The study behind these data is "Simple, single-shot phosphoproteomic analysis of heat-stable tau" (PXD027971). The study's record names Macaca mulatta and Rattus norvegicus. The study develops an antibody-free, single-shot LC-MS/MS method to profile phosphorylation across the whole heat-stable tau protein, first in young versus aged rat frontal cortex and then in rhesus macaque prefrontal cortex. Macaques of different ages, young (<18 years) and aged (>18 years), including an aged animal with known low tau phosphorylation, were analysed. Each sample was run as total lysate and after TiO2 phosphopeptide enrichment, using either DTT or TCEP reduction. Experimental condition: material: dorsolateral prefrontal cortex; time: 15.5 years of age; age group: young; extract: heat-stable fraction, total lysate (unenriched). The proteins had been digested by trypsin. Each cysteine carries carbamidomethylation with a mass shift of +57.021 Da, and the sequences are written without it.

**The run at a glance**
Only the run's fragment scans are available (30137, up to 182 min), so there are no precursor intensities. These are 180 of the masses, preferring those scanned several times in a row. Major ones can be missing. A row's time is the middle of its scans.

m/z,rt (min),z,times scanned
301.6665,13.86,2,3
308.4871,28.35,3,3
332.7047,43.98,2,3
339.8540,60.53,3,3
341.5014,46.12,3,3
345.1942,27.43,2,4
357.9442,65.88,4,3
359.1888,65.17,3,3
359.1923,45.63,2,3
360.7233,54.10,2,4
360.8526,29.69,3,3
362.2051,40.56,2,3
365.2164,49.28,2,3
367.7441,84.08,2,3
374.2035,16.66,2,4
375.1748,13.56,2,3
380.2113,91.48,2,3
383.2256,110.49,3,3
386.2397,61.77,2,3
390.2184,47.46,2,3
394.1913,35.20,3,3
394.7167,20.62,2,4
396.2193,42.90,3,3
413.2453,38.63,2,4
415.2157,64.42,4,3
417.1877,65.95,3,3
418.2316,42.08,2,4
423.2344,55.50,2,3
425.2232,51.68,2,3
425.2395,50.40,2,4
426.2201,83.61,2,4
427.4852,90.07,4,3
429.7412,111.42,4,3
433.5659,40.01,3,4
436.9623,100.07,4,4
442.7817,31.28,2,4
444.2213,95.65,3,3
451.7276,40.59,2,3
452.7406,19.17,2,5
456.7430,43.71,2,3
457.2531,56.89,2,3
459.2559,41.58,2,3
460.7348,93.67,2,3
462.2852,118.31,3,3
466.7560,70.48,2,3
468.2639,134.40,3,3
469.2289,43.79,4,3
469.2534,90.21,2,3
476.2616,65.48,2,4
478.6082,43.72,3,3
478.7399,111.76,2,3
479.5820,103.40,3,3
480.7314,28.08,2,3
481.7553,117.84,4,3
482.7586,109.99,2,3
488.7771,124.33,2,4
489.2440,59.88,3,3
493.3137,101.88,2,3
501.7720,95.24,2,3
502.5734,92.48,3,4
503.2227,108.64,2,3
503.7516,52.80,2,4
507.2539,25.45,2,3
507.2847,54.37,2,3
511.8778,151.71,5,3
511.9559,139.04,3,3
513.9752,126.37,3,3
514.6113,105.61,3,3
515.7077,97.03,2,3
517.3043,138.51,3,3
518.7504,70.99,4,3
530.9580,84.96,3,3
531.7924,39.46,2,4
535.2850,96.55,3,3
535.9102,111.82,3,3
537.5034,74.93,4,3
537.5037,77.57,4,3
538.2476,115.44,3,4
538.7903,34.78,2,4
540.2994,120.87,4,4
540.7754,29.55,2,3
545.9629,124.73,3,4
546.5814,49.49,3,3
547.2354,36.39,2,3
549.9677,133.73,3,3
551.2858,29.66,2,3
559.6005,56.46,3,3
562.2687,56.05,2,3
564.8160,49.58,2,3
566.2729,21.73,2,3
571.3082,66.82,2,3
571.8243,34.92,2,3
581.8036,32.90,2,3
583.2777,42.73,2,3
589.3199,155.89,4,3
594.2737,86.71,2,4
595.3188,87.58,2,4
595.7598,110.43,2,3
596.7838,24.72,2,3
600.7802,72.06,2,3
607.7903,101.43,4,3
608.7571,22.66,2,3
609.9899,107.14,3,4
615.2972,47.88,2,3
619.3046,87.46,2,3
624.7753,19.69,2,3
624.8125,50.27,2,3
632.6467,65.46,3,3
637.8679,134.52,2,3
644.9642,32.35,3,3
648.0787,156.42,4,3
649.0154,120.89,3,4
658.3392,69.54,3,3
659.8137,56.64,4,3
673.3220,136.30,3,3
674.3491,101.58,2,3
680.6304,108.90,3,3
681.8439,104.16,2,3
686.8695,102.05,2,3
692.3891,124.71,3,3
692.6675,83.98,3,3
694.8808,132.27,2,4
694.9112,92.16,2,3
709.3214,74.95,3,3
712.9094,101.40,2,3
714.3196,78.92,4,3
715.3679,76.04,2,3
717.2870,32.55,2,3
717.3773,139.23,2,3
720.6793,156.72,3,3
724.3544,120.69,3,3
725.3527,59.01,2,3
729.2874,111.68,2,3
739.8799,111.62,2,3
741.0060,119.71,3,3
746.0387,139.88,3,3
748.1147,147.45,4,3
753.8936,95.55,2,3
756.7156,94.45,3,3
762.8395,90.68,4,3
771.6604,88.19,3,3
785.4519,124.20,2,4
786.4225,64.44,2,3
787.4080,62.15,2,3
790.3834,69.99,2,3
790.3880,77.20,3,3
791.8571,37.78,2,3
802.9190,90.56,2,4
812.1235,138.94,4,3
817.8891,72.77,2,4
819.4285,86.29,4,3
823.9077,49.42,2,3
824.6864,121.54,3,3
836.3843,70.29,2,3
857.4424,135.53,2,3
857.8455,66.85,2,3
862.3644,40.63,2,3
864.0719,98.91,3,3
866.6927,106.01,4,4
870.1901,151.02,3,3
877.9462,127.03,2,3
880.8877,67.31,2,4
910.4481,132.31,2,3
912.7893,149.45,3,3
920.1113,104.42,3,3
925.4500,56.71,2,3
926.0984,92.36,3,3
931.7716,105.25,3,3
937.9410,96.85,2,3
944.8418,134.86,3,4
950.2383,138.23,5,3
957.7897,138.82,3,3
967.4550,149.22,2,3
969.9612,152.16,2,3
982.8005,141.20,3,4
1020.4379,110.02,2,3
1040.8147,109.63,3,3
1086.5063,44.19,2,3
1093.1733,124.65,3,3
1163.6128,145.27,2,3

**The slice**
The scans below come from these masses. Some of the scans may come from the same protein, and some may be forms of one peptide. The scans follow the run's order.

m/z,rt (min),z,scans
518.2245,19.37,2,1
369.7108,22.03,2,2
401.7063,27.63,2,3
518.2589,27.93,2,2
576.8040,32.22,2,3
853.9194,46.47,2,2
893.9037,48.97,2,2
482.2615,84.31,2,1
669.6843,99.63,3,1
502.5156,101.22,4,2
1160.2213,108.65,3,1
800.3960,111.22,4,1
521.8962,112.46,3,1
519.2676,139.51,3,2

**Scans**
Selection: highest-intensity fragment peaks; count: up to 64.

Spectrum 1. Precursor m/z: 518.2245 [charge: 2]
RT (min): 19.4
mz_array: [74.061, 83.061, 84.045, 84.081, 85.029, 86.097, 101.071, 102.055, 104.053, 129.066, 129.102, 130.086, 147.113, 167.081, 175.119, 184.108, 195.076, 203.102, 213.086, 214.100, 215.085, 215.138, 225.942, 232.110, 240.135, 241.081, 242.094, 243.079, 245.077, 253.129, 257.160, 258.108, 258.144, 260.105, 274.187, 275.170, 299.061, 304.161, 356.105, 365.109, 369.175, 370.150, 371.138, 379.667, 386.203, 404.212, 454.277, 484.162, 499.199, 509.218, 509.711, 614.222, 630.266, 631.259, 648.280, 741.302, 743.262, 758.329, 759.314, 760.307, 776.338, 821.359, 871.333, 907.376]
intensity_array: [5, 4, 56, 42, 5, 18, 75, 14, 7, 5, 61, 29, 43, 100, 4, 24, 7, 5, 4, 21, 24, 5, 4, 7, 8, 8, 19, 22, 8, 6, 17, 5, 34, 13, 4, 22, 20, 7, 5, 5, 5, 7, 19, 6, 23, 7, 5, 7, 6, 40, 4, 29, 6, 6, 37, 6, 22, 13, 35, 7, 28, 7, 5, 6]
Rank 1: QMQEDEQK
Confidence in the match: high, 99%
Interpreted peaks: imm. E-H2O (84.045) | imm. K-NH3 (84.081) | a1+ (101.071) | imm. E (102.055) | imm. M (104.053) | y1-H2O+ (129.102) | y1-NH3+ (130.086) | y1+ (147.113) | a2+ (232.110) | b2-H2O+ (242.094) | b2-NH3+ (243.079) | ED internal (245.077) | y2-H2O+ (257.160) | QE internal (258.108) | y2-NH3+ (258.144) | b2+ (260.105) | y2+ (275.170) | b3-H2O+ (370.150) | b3-NH3+ (371.138) | y6-H2O++ (379.667) | y3-H2O+ (386.203) | y3+ (404.212) | b4-H2O+ (499.199) | precursor-H2O++ (509.218) | precursor-NH3++ (509.711) | b5-H2O+ (614.222) | y5-H2O+ (630.266) | y5-NH3+ (631.259) | y5+ (648.280) | b6-H2O+ (743.262) | y6-H2O+ (758.329) | y6-NH3+ (759.314) | y6+ (776.338) | y7+ (907.376)

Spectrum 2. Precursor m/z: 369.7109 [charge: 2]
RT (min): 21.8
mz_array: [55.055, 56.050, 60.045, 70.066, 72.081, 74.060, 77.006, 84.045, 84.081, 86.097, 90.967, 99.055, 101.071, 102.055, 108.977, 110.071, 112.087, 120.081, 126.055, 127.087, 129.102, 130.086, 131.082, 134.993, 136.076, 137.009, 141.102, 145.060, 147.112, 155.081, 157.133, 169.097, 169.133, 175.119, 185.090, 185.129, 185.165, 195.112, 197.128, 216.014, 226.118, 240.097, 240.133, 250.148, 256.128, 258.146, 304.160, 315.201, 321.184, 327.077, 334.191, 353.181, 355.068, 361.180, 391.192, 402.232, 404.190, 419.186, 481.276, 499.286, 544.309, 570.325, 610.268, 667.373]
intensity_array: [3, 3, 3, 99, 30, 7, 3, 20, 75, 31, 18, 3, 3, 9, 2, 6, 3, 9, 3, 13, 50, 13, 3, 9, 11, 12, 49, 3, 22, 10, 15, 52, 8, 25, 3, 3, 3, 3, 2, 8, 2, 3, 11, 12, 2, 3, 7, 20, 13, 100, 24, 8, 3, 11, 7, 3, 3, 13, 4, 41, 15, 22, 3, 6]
Rank 1: APAPSPAK
Confidence in the match: high, 98%
Interpreted peaks: imm. S (60.045) | imm. P (70.066) | imm. K-NH3 (84.081) | y1-H2O+ (129.102) | y1-NH3+ (130.086) | a2+ (141.102) | y1+ (147.112) | b2+ (169.097) | b3+ (240.133) | y5++ (250.148) | APS internal (256.128) | y3+ (315.201) | y7++ (334.191) | PAPS internal (353.181) | y4+ (402.232) | y5-H2O+ (481.276) | y5+ (499.286) | y6+ (570.325) | y7+ (667.373)

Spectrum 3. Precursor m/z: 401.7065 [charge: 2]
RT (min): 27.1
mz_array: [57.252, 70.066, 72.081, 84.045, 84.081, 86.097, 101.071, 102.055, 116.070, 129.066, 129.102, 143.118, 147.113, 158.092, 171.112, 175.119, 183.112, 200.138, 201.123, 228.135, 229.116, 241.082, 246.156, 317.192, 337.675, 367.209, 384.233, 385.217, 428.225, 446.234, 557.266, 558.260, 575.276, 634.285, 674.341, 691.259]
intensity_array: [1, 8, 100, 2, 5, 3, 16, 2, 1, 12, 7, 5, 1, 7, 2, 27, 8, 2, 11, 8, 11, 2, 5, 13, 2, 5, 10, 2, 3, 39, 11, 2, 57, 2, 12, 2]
Rank 1: GAVEEAAR
Confidence in the match: high, 99%
Interpreted peaks: imm. V (72.081) | imm. E-H2O (84.045) | a2+ (101.071) | imm. E (102.055) | b2+ (129.066) | AV-CO internal (143.118) | y1-NH3+ (158.092) | AV internal (171.112) | y1+ (175.119) | a3+ (200.138) | VE-CO internal (201.123) | b3+ (228.135) | VE internal (229.116) | y2+ (246.156) | y3+ (317.192) | y6++ (337.675) | y4-H2O+ (428.225) | y4+ (446.234) | y5+ (575.276) | y6+ (674.341)

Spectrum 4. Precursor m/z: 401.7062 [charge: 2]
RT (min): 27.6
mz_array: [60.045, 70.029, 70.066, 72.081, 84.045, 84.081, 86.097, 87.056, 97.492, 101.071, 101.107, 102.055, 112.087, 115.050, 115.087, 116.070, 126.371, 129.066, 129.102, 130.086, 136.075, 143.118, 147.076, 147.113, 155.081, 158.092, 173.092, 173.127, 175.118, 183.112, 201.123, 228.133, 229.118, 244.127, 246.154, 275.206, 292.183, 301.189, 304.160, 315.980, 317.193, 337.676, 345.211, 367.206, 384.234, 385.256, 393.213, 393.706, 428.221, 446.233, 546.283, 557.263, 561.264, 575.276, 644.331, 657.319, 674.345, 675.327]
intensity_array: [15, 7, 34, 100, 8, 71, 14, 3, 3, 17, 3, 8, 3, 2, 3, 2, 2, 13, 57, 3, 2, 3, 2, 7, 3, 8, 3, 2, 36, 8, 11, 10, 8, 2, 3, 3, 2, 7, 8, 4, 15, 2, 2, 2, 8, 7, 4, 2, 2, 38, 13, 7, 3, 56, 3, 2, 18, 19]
Same precursor as scan 3. Shared peaks include scan 3's b3+, y1+, y2+, y3+, y4+, y5+, y6+ and y6++.
Rank 1: GAVEEAAR
Confidence in the match: high, 99%
Interpreted peaks: imm. V (72.081) | imm. E-H2O (84.045) | a2+ (101.071) | imm. E (102.055) | imm. R-NH3 (112.087) | b2+ (129.066) | y1-NH3+ (158.092) | y1+ (175.118) | VE-CO internal (201.123) | b3+ (228.133) | VE internal (229.118) | y2+ (246.154) | y3+ (317.193) | y6++ (337.676) | y4-H2O+ (428.221) | y4+ (446.233) | b6+ (557.263) | y5+ (575.276) | y6-NH3+ (657.319) | y6+ (674.345)

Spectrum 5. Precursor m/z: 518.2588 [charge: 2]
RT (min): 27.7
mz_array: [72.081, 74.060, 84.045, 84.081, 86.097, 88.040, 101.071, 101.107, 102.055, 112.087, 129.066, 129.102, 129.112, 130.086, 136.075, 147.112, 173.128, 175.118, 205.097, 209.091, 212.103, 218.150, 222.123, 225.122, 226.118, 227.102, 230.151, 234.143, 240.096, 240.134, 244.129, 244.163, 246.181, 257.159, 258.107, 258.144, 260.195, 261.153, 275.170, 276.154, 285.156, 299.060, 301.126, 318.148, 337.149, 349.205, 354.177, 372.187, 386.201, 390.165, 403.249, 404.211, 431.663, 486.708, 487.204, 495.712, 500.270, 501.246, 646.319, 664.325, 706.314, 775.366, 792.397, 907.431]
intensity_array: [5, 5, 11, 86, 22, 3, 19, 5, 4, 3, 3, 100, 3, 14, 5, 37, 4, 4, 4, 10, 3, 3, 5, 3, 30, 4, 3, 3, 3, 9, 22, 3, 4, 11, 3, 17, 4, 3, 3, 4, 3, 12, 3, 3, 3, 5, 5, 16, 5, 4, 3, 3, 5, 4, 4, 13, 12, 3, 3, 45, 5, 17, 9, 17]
Rank 1: DKQPYEQK
Confidence in the match: medium, 80%
Interpreted peaks: imm. E-H2O (84.045) | imm. K-NH3 (84.081) | a1+ (88.040) | imm. Q (101.071) | imm. K (101.107) | imm. E (102.055) | y1-H2O+ (129.102) | y1-NH3+ (130.086) | imm. Y (136.075) | y1+ (147.112) | b2-H2O+ (226.118) | b2-NH3+ (227.102) | b2+ (244.129) | y2-H2O+ (257.159) | y2-NH3+ (258.144) | y2+ (275.170) | b3-H2O+ (354.177) | b3+ (372.187) | y3-H2O+ (386.201) | PYE internal (390.165) | y3+ (404.211) | y5-H2O+ (646.319) | y5+ (664.325) | y6-NH3+ (775.366) | y6+ (792.397)

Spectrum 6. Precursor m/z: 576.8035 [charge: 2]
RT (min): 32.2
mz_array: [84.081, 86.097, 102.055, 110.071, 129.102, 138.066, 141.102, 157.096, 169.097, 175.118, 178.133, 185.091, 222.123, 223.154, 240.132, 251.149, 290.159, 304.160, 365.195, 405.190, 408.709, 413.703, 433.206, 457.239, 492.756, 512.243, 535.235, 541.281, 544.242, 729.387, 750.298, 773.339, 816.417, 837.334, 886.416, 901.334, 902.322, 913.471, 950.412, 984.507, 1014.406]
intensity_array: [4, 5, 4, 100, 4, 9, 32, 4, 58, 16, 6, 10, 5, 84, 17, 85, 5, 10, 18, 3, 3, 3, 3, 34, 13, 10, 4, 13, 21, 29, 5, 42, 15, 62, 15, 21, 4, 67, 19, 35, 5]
Relative to scan 2, the neutral mass is about 414.19 Da heavier. Recurring here: scan 2's b2+ and b3+. Moved by the same mass, divided by the ion's charge: that scan's y3+ to 729.387 (y6+ here), y4+ to 816.417 (y7+ here), y5+ to 913.471 (y8+ here), y5++ to 457.239 (y8++ here), y6+ to 984.507 (y9+ here).
Rank 1: APAPSPAKEER
Confidence in the match: high, 99%
Interpreted peaks: imm. K-NH3 (84.081) | imm. E (102.055) | a2+ (141.102) | PS-CO internal (157.096) | b2+ (169.097) | y1+ (175.118) | PS internal (185.091) | b3-H2O+ (222.123) | b3+ (240.132) | y2+ (304.160) | y6++ (365.195) | y7++ (408.709) | y3+ (433.206) | y8++ (457.239) | y9++ (492.756) | y10++ (541.281) | y6+ (729.387) | y7+ (816.417) | y8+ (913.471) | y9+ (984.507)

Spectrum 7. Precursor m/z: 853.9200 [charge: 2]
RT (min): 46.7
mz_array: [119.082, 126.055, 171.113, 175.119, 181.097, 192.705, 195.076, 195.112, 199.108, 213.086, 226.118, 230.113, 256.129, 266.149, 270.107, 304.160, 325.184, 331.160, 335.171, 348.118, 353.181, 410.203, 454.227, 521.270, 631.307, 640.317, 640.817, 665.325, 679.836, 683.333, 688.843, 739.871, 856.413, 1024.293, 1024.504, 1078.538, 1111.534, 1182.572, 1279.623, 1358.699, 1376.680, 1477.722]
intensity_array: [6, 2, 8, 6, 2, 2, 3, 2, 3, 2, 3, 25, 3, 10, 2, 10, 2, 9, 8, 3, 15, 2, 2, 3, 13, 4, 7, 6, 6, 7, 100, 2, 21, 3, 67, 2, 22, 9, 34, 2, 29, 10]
Rank 1: TQTPPASPAPQPTEER
Confidence in the match: high, 99%
Interpreted peaks: TP-CO internal (171.113) | y1+ (175.119) | TP-H2O internal (181.097) | PP internal (195.112) | TP internal (199.108) | b2-NH3+ (213.086) | PQ internal (226.118) | b2+ (230.113) | PAS internal (256.129) | PPA internal (266.149) | y2+ (304.160) | b3+ (331.160) | PPAS internal (353.181) | b4-H2O+ (410.203) | PPASPA internal (521.270) | y5+ (631.307) | y12++ (640.317) | b7-H2O+ (665.325) | y13-H2O++ (679.836) | b7+ (683.333) | y13++ (688.843) | y7+ (856.413) | y9+ (1024.504) | y10+ (1111.534) | y11+ (1182.572) | y12+ (1279.623) | y13+ (1376.680) | y14+ (1477.722)

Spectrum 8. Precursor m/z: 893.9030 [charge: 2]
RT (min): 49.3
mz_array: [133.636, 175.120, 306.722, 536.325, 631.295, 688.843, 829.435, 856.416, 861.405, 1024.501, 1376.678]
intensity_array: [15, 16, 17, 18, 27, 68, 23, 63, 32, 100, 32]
Against scan 7, the neutral mass is about 79.97 Da heavier. Recurring here: scan 7's y1+, y5+, y7+, y9+, y13+ and y13++.
Rank 1: T[+79.9663]QTPPASPAPQPTEER
Confidence in the match: low, 50%
Also possible: TQT[+79.9663]PPASPAPQPTEER - low, 40%
Interpreted peaks (first sequence): y1+ (175.120) | y5+ (631.295) | y13++ (688.843) | y7+ (856.416) | y9+ (1024.501) | y13+ (1376.678)

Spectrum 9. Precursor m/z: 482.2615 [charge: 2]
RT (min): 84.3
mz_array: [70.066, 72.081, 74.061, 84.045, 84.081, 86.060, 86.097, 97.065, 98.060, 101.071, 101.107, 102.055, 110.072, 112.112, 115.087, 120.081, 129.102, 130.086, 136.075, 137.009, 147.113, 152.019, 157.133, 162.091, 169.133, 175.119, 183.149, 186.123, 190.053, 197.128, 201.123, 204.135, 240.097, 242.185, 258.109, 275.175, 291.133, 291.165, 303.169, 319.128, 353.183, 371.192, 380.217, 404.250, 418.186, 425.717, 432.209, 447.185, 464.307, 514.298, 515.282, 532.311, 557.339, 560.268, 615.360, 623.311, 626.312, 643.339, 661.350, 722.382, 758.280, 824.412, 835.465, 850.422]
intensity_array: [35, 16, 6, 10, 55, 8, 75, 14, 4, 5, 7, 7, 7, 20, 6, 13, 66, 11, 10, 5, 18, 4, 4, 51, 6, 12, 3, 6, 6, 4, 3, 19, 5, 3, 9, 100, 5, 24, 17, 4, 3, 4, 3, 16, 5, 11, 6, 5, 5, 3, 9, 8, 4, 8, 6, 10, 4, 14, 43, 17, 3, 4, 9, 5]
Rank 1: unidentified

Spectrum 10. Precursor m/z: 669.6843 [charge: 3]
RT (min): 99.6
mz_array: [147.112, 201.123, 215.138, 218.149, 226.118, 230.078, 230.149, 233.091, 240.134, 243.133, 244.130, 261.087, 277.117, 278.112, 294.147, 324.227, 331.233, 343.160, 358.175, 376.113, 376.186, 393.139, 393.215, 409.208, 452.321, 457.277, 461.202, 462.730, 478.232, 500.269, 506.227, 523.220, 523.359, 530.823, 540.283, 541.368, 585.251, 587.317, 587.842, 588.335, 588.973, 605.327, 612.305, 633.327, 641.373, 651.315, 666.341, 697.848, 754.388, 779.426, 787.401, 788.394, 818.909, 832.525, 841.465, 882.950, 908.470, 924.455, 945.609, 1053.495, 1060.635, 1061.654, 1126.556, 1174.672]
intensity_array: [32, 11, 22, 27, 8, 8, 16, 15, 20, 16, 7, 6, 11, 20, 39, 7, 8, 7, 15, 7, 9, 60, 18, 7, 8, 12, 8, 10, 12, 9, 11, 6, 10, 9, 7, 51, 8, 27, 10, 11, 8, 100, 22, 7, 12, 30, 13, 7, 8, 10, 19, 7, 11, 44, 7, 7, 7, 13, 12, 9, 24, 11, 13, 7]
Rank 1: LEKEIEVLEHGDSAPAAAK
Confidence in the match: high, 99%
Interpreted peaks: y1+ (147.112) | y2-NH3+ (201.123) | a2+ (215.138) | y2+ (218.149) | APA internal (240.134) | b2+ (243.133) | y5+ (457.277) | y10++ (462.730) | b4+ (500.269) | y17+++ (588.973) | y13++ (633.327) | y14++ (697.848) | y15++ (754.388) | y9+ (787.401) | y16++ (818.909) | b7+ (841.465) | y17++ (882.950) | y10+ (924.455) | y11+ (1053.495)
Likely also present: YNDIYKPLLAK (2+, m/z 669.38): b2+ (278.112) | y3+ (331.233) | b3+ (393.139) | b4+ (506.227) | y5+ (541.368) | y7+ (832.525) | y8+ (945.609) | y9+ (1060.635)

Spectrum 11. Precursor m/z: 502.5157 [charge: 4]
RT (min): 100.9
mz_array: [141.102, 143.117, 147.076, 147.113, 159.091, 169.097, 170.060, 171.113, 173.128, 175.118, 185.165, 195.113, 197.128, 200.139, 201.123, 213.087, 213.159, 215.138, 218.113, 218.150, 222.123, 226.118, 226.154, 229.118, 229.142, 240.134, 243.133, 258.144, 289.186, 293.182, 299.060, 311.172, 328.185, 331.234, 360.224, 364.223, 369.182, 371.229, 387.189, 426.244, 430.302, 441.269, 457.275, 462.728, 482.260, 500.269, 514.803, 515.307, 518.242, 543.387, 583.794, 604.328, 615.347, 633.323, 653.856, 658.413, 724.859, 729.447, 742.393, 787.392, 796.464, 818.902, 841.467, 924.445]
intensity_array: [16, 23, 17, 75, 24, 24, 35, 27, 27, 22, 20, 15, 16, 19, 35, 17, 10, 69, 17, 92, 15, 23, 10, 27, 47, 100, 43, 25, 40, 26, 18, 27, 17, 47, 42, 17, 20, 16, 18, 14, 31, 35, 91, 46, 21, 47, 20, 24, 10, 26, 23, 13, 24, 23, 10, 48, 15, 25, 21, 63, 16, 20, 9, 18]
Same neutral mass as scan 10, at another charge. The peaks in common include scan 10's y1+, y2+, y5+, y9+, y10+, y10++, y13++ and y16++.
Rank 1: LEKEIEVLEHGDSAPAAAK
Confidence in the match: high, 99%
Interpreted peaks: AP-CO internal (141.102) | y1+ (147.113) | AP internal (169.097) | VL-CO internal (185.165) | y2-H2O+ (200.139) | y2-NH3+ (201.123) | VL internal (213.159) | a2+ (215.138) | y2+ (218.150) | EV internal (229.118) | y5++ (229.142) | APA internal (240.134) | b2+ (243.133) | EK internal (258.144) | y3+ (289.186) | APAA internal (311.172) | y4+ (360.224) | b3+ (371.229) | EKE internal (387.189) | y5+ (457.275) | y10++ (462.728) | b4-H2O+ (482.260) | b4+ (500.269) | y11-H2O++ (518.242) | y12++ (583.794) | y7+ (615.347) | y13++ (633.323) | b6+ (742.393) | y9+ (787.392) | y16++ (818.902) | b7+ (841.467) | y10+ (924.445)

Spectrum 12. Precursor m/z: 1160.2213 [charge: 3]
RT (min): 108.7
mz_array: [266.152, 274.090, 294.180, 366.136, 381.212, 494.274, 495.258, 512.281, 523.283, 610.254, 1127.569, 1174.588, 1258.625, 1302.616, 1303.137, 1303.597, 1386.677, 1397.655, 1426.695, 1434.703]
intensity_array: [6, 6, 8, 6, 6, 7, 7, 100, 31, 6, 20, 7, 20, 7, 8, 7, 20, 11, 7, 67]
Rank 1: AKTQT[+79.9663]PPASPAPQPTEERLPSSPVYEDAASFK as its M+1 isotope
Confidence in the match: low, 50%
Also possible: AKT[+79.9663]QTPPASPAPQPTEERLPSSPVYEDAASFK as its M+1 isotope - very low, 35%
Interpreted peaks (first sequence): y2+ (294.180) | y3+ (381.212) | b5-H3PO4+ (512.281) | y5+ (523.283) | b5+ (610.254) | b22-H3PO4++ (1127.569) | y21++ (1174.588) | y23++ (1258.625) | y13+ (1397.655) | y27++ (1434.703)

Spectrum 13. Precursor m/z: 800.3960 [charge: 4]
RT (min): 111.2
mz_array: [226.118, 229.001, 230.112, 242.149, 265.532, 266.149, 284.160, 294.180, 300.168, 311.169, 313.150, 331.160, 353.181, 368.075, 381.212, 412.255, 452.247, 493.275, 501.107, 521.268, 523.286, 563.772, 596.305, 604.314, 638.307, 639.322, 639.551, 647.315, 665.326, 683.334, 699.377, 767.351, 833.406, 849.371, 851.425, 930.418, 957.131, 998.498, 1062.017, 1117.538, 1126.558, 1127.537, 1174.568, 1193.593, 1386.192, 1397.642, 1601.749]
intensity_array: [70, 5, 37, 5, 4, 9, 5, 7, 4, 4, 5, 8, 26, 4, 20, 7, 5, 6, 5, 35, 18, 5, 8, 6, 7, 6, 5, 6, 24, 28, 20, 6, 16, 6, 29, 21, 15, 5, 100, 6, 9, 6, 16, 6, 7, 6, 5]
Compared with scan 7, the neutral mass is about 1491.73 Da heavier. The peaks in common include that scan's b2+, b3+ and b7+. Moved by the same mass, divided by the ion's charge: that scan's y12++ to 1386.192 (y26++ here).
Rank 1: TQTPPASPAPQPTEERLPSSPVYEDAASFK
Confidence in the match: high, 99%
Interpreted peaks: PQ internal (226.118) | b2+ (230.112) | PPA internal (266.149) | SPV internal (284.160) | y2+ (294.180) | b3-H2O+ (313.150) | b3+ (331.160) | PPAS internal (353.181) | y3+ (381.212) | y4+ (452.247) | PPASPA internal (521.268) | y5+ (523.286) | y10++ (563.772) | b6+ (596.305) | y6+ (638.307) | b7-H2O+ (665.326) | b7+ (683.334) | y7+ (767.351) | b9-H2O+ (833.406) | b9+ (851.425) | y8+ (930.418) | y19++ (1062.017) | y20-NH3++ (1117.538) | y21++ (1174.568) | y26++ (1386.192) | y13+ (1397.642)

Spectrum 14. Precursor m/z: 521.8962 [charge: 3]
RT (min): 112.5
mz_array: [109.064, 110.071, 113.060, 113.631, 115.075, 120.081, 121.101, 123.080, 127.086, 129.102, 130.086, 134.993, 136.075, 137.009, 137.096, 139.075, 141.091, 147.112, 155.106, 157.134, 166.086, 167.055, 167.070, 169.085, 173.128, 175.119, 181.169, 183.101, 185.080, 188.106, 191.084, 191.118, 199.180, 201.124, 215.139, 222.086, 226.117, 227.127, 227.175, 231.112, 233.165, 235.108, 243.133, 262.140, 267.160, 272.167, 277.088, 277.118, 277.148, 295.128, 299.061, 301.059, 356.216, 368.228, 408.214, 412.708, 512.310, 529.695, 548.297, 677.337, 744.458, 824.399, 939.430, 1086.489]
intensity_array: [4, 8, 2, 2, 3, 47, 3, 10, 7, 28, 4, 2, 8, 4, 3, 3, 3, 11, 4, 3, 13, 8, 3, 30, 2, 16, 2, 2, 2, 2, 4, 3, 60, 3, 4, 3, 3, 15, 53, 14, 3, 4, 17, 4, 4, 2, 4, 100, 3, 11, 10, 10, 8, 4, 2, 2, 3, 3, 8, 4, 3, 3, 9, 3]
Rank 1: MAGM[+15.9949]AFDFENMKR
Confidence in the match: medium, 70%
Also possible: M[+15.9949]AGMAFDFENMKR - very low, 20%
Interpreted peaks (first sequence): imm. F (120.081) | y1+ (175.119) | y6++ (412.708) | y4+ (548.297) | y5+ (677.337) | y6+ (824.399) | y7+ (939.430) | y8+ (1086.489)

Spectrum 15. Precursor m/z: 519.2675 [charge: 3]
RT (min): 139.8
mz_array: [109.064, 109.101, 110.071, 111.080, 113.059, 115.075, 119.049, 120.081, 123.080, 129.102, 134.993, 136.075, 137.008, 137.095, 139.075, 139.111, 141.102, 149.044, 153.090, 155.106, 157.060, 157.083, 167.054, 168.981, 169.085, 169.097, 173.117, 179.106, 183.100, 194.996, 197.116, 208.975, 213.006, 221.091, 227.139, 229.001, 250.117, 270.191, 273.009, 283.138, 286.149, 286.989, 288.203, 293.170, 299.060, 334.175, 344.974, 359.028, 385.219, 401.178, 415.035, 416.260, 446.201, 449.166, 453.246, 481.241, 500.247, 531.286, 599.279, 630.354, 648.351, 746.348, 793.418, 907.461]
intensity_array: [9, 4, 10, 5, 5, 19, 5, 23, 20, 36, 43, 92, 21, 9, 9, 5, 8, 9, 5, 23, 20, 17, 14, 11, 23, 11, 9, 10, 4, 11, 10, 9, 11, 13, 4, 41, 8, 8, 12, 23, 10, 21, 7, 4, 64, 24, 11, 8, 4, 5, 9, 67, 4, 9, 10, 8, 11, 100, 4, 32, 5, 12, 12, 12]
Rank 1: YGLFPANYVDLRQ
Confidence in the match: high, 99%
Interpreted peaks: imm. F (120.081) | imm. Y (136.075) | b2+ (221.091) | PAN internal (283.138) | y2-NH3+ (286.149) | b3+ (334.175) | DLR internal (385.219) | y3+ (416.260) | PANY internal (446.201) | a4+ (453.246) | b4+ (481.241) | y4+ (531.286) | y5+ (630.354) | b7-NH3+ (746.348) | y6+ (793.418) | y7+ (907.461)

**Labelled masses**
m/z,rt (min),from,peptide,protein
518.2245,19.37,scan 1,QMQEDEQK,PALM
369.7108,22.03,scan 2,APAPSPAK,PALM
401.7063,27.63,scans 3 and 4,GAVEEAAR,PALM
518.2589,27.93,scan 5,DKQPYEQK (uncertain),"Hmgb2, if the peptide is right"
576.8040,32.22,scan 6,APAPSPAKEER,PALM
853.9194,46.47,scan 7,TQTPPASPAPQPTEER,CTTN
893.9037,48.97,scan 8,T[+79.9663]QTPPASPAPQPTEER (site uncertain),CTTN
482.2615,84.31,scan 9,unassigned,-
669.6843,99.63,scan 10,LEKEIEVLEHGDSAPAAAK,PALM
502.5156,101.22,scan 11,LEKEIEVLEHGDSAPAAAK,PALM
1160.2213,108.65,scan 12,AKTQT[+79.9663]PPASPAPQPTEERLPSSPVYEDAASFK as its M+1 isotope (site uncertain),CTTN
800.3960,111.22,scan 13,TQTPPASPAPQPTEERLPSSPVYEDAASFK,CTTN
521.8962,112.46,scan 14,MAGM[+15.9949]AFDFENMKR (site uncertain),GDI1
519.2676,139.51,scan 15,YGLFPANYVDLRQ,CTTN

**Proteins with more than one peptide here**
- Scans 1, 2, 3, 4, 6, 10 and 11: 5 peptides of Paralemmin-1 (PALM, A0A1D5QN16). These scans cover residues 73-80, 91-109, 120-130 and 258-265 of its 387 residues.
- Scans 7, 8, 12, 13 and 15: 4 peptides of Src substrate cortactin (CTTN, A0A1D5RDP4). These scans cover residues 413-444 and 554-566 of its 566 residues.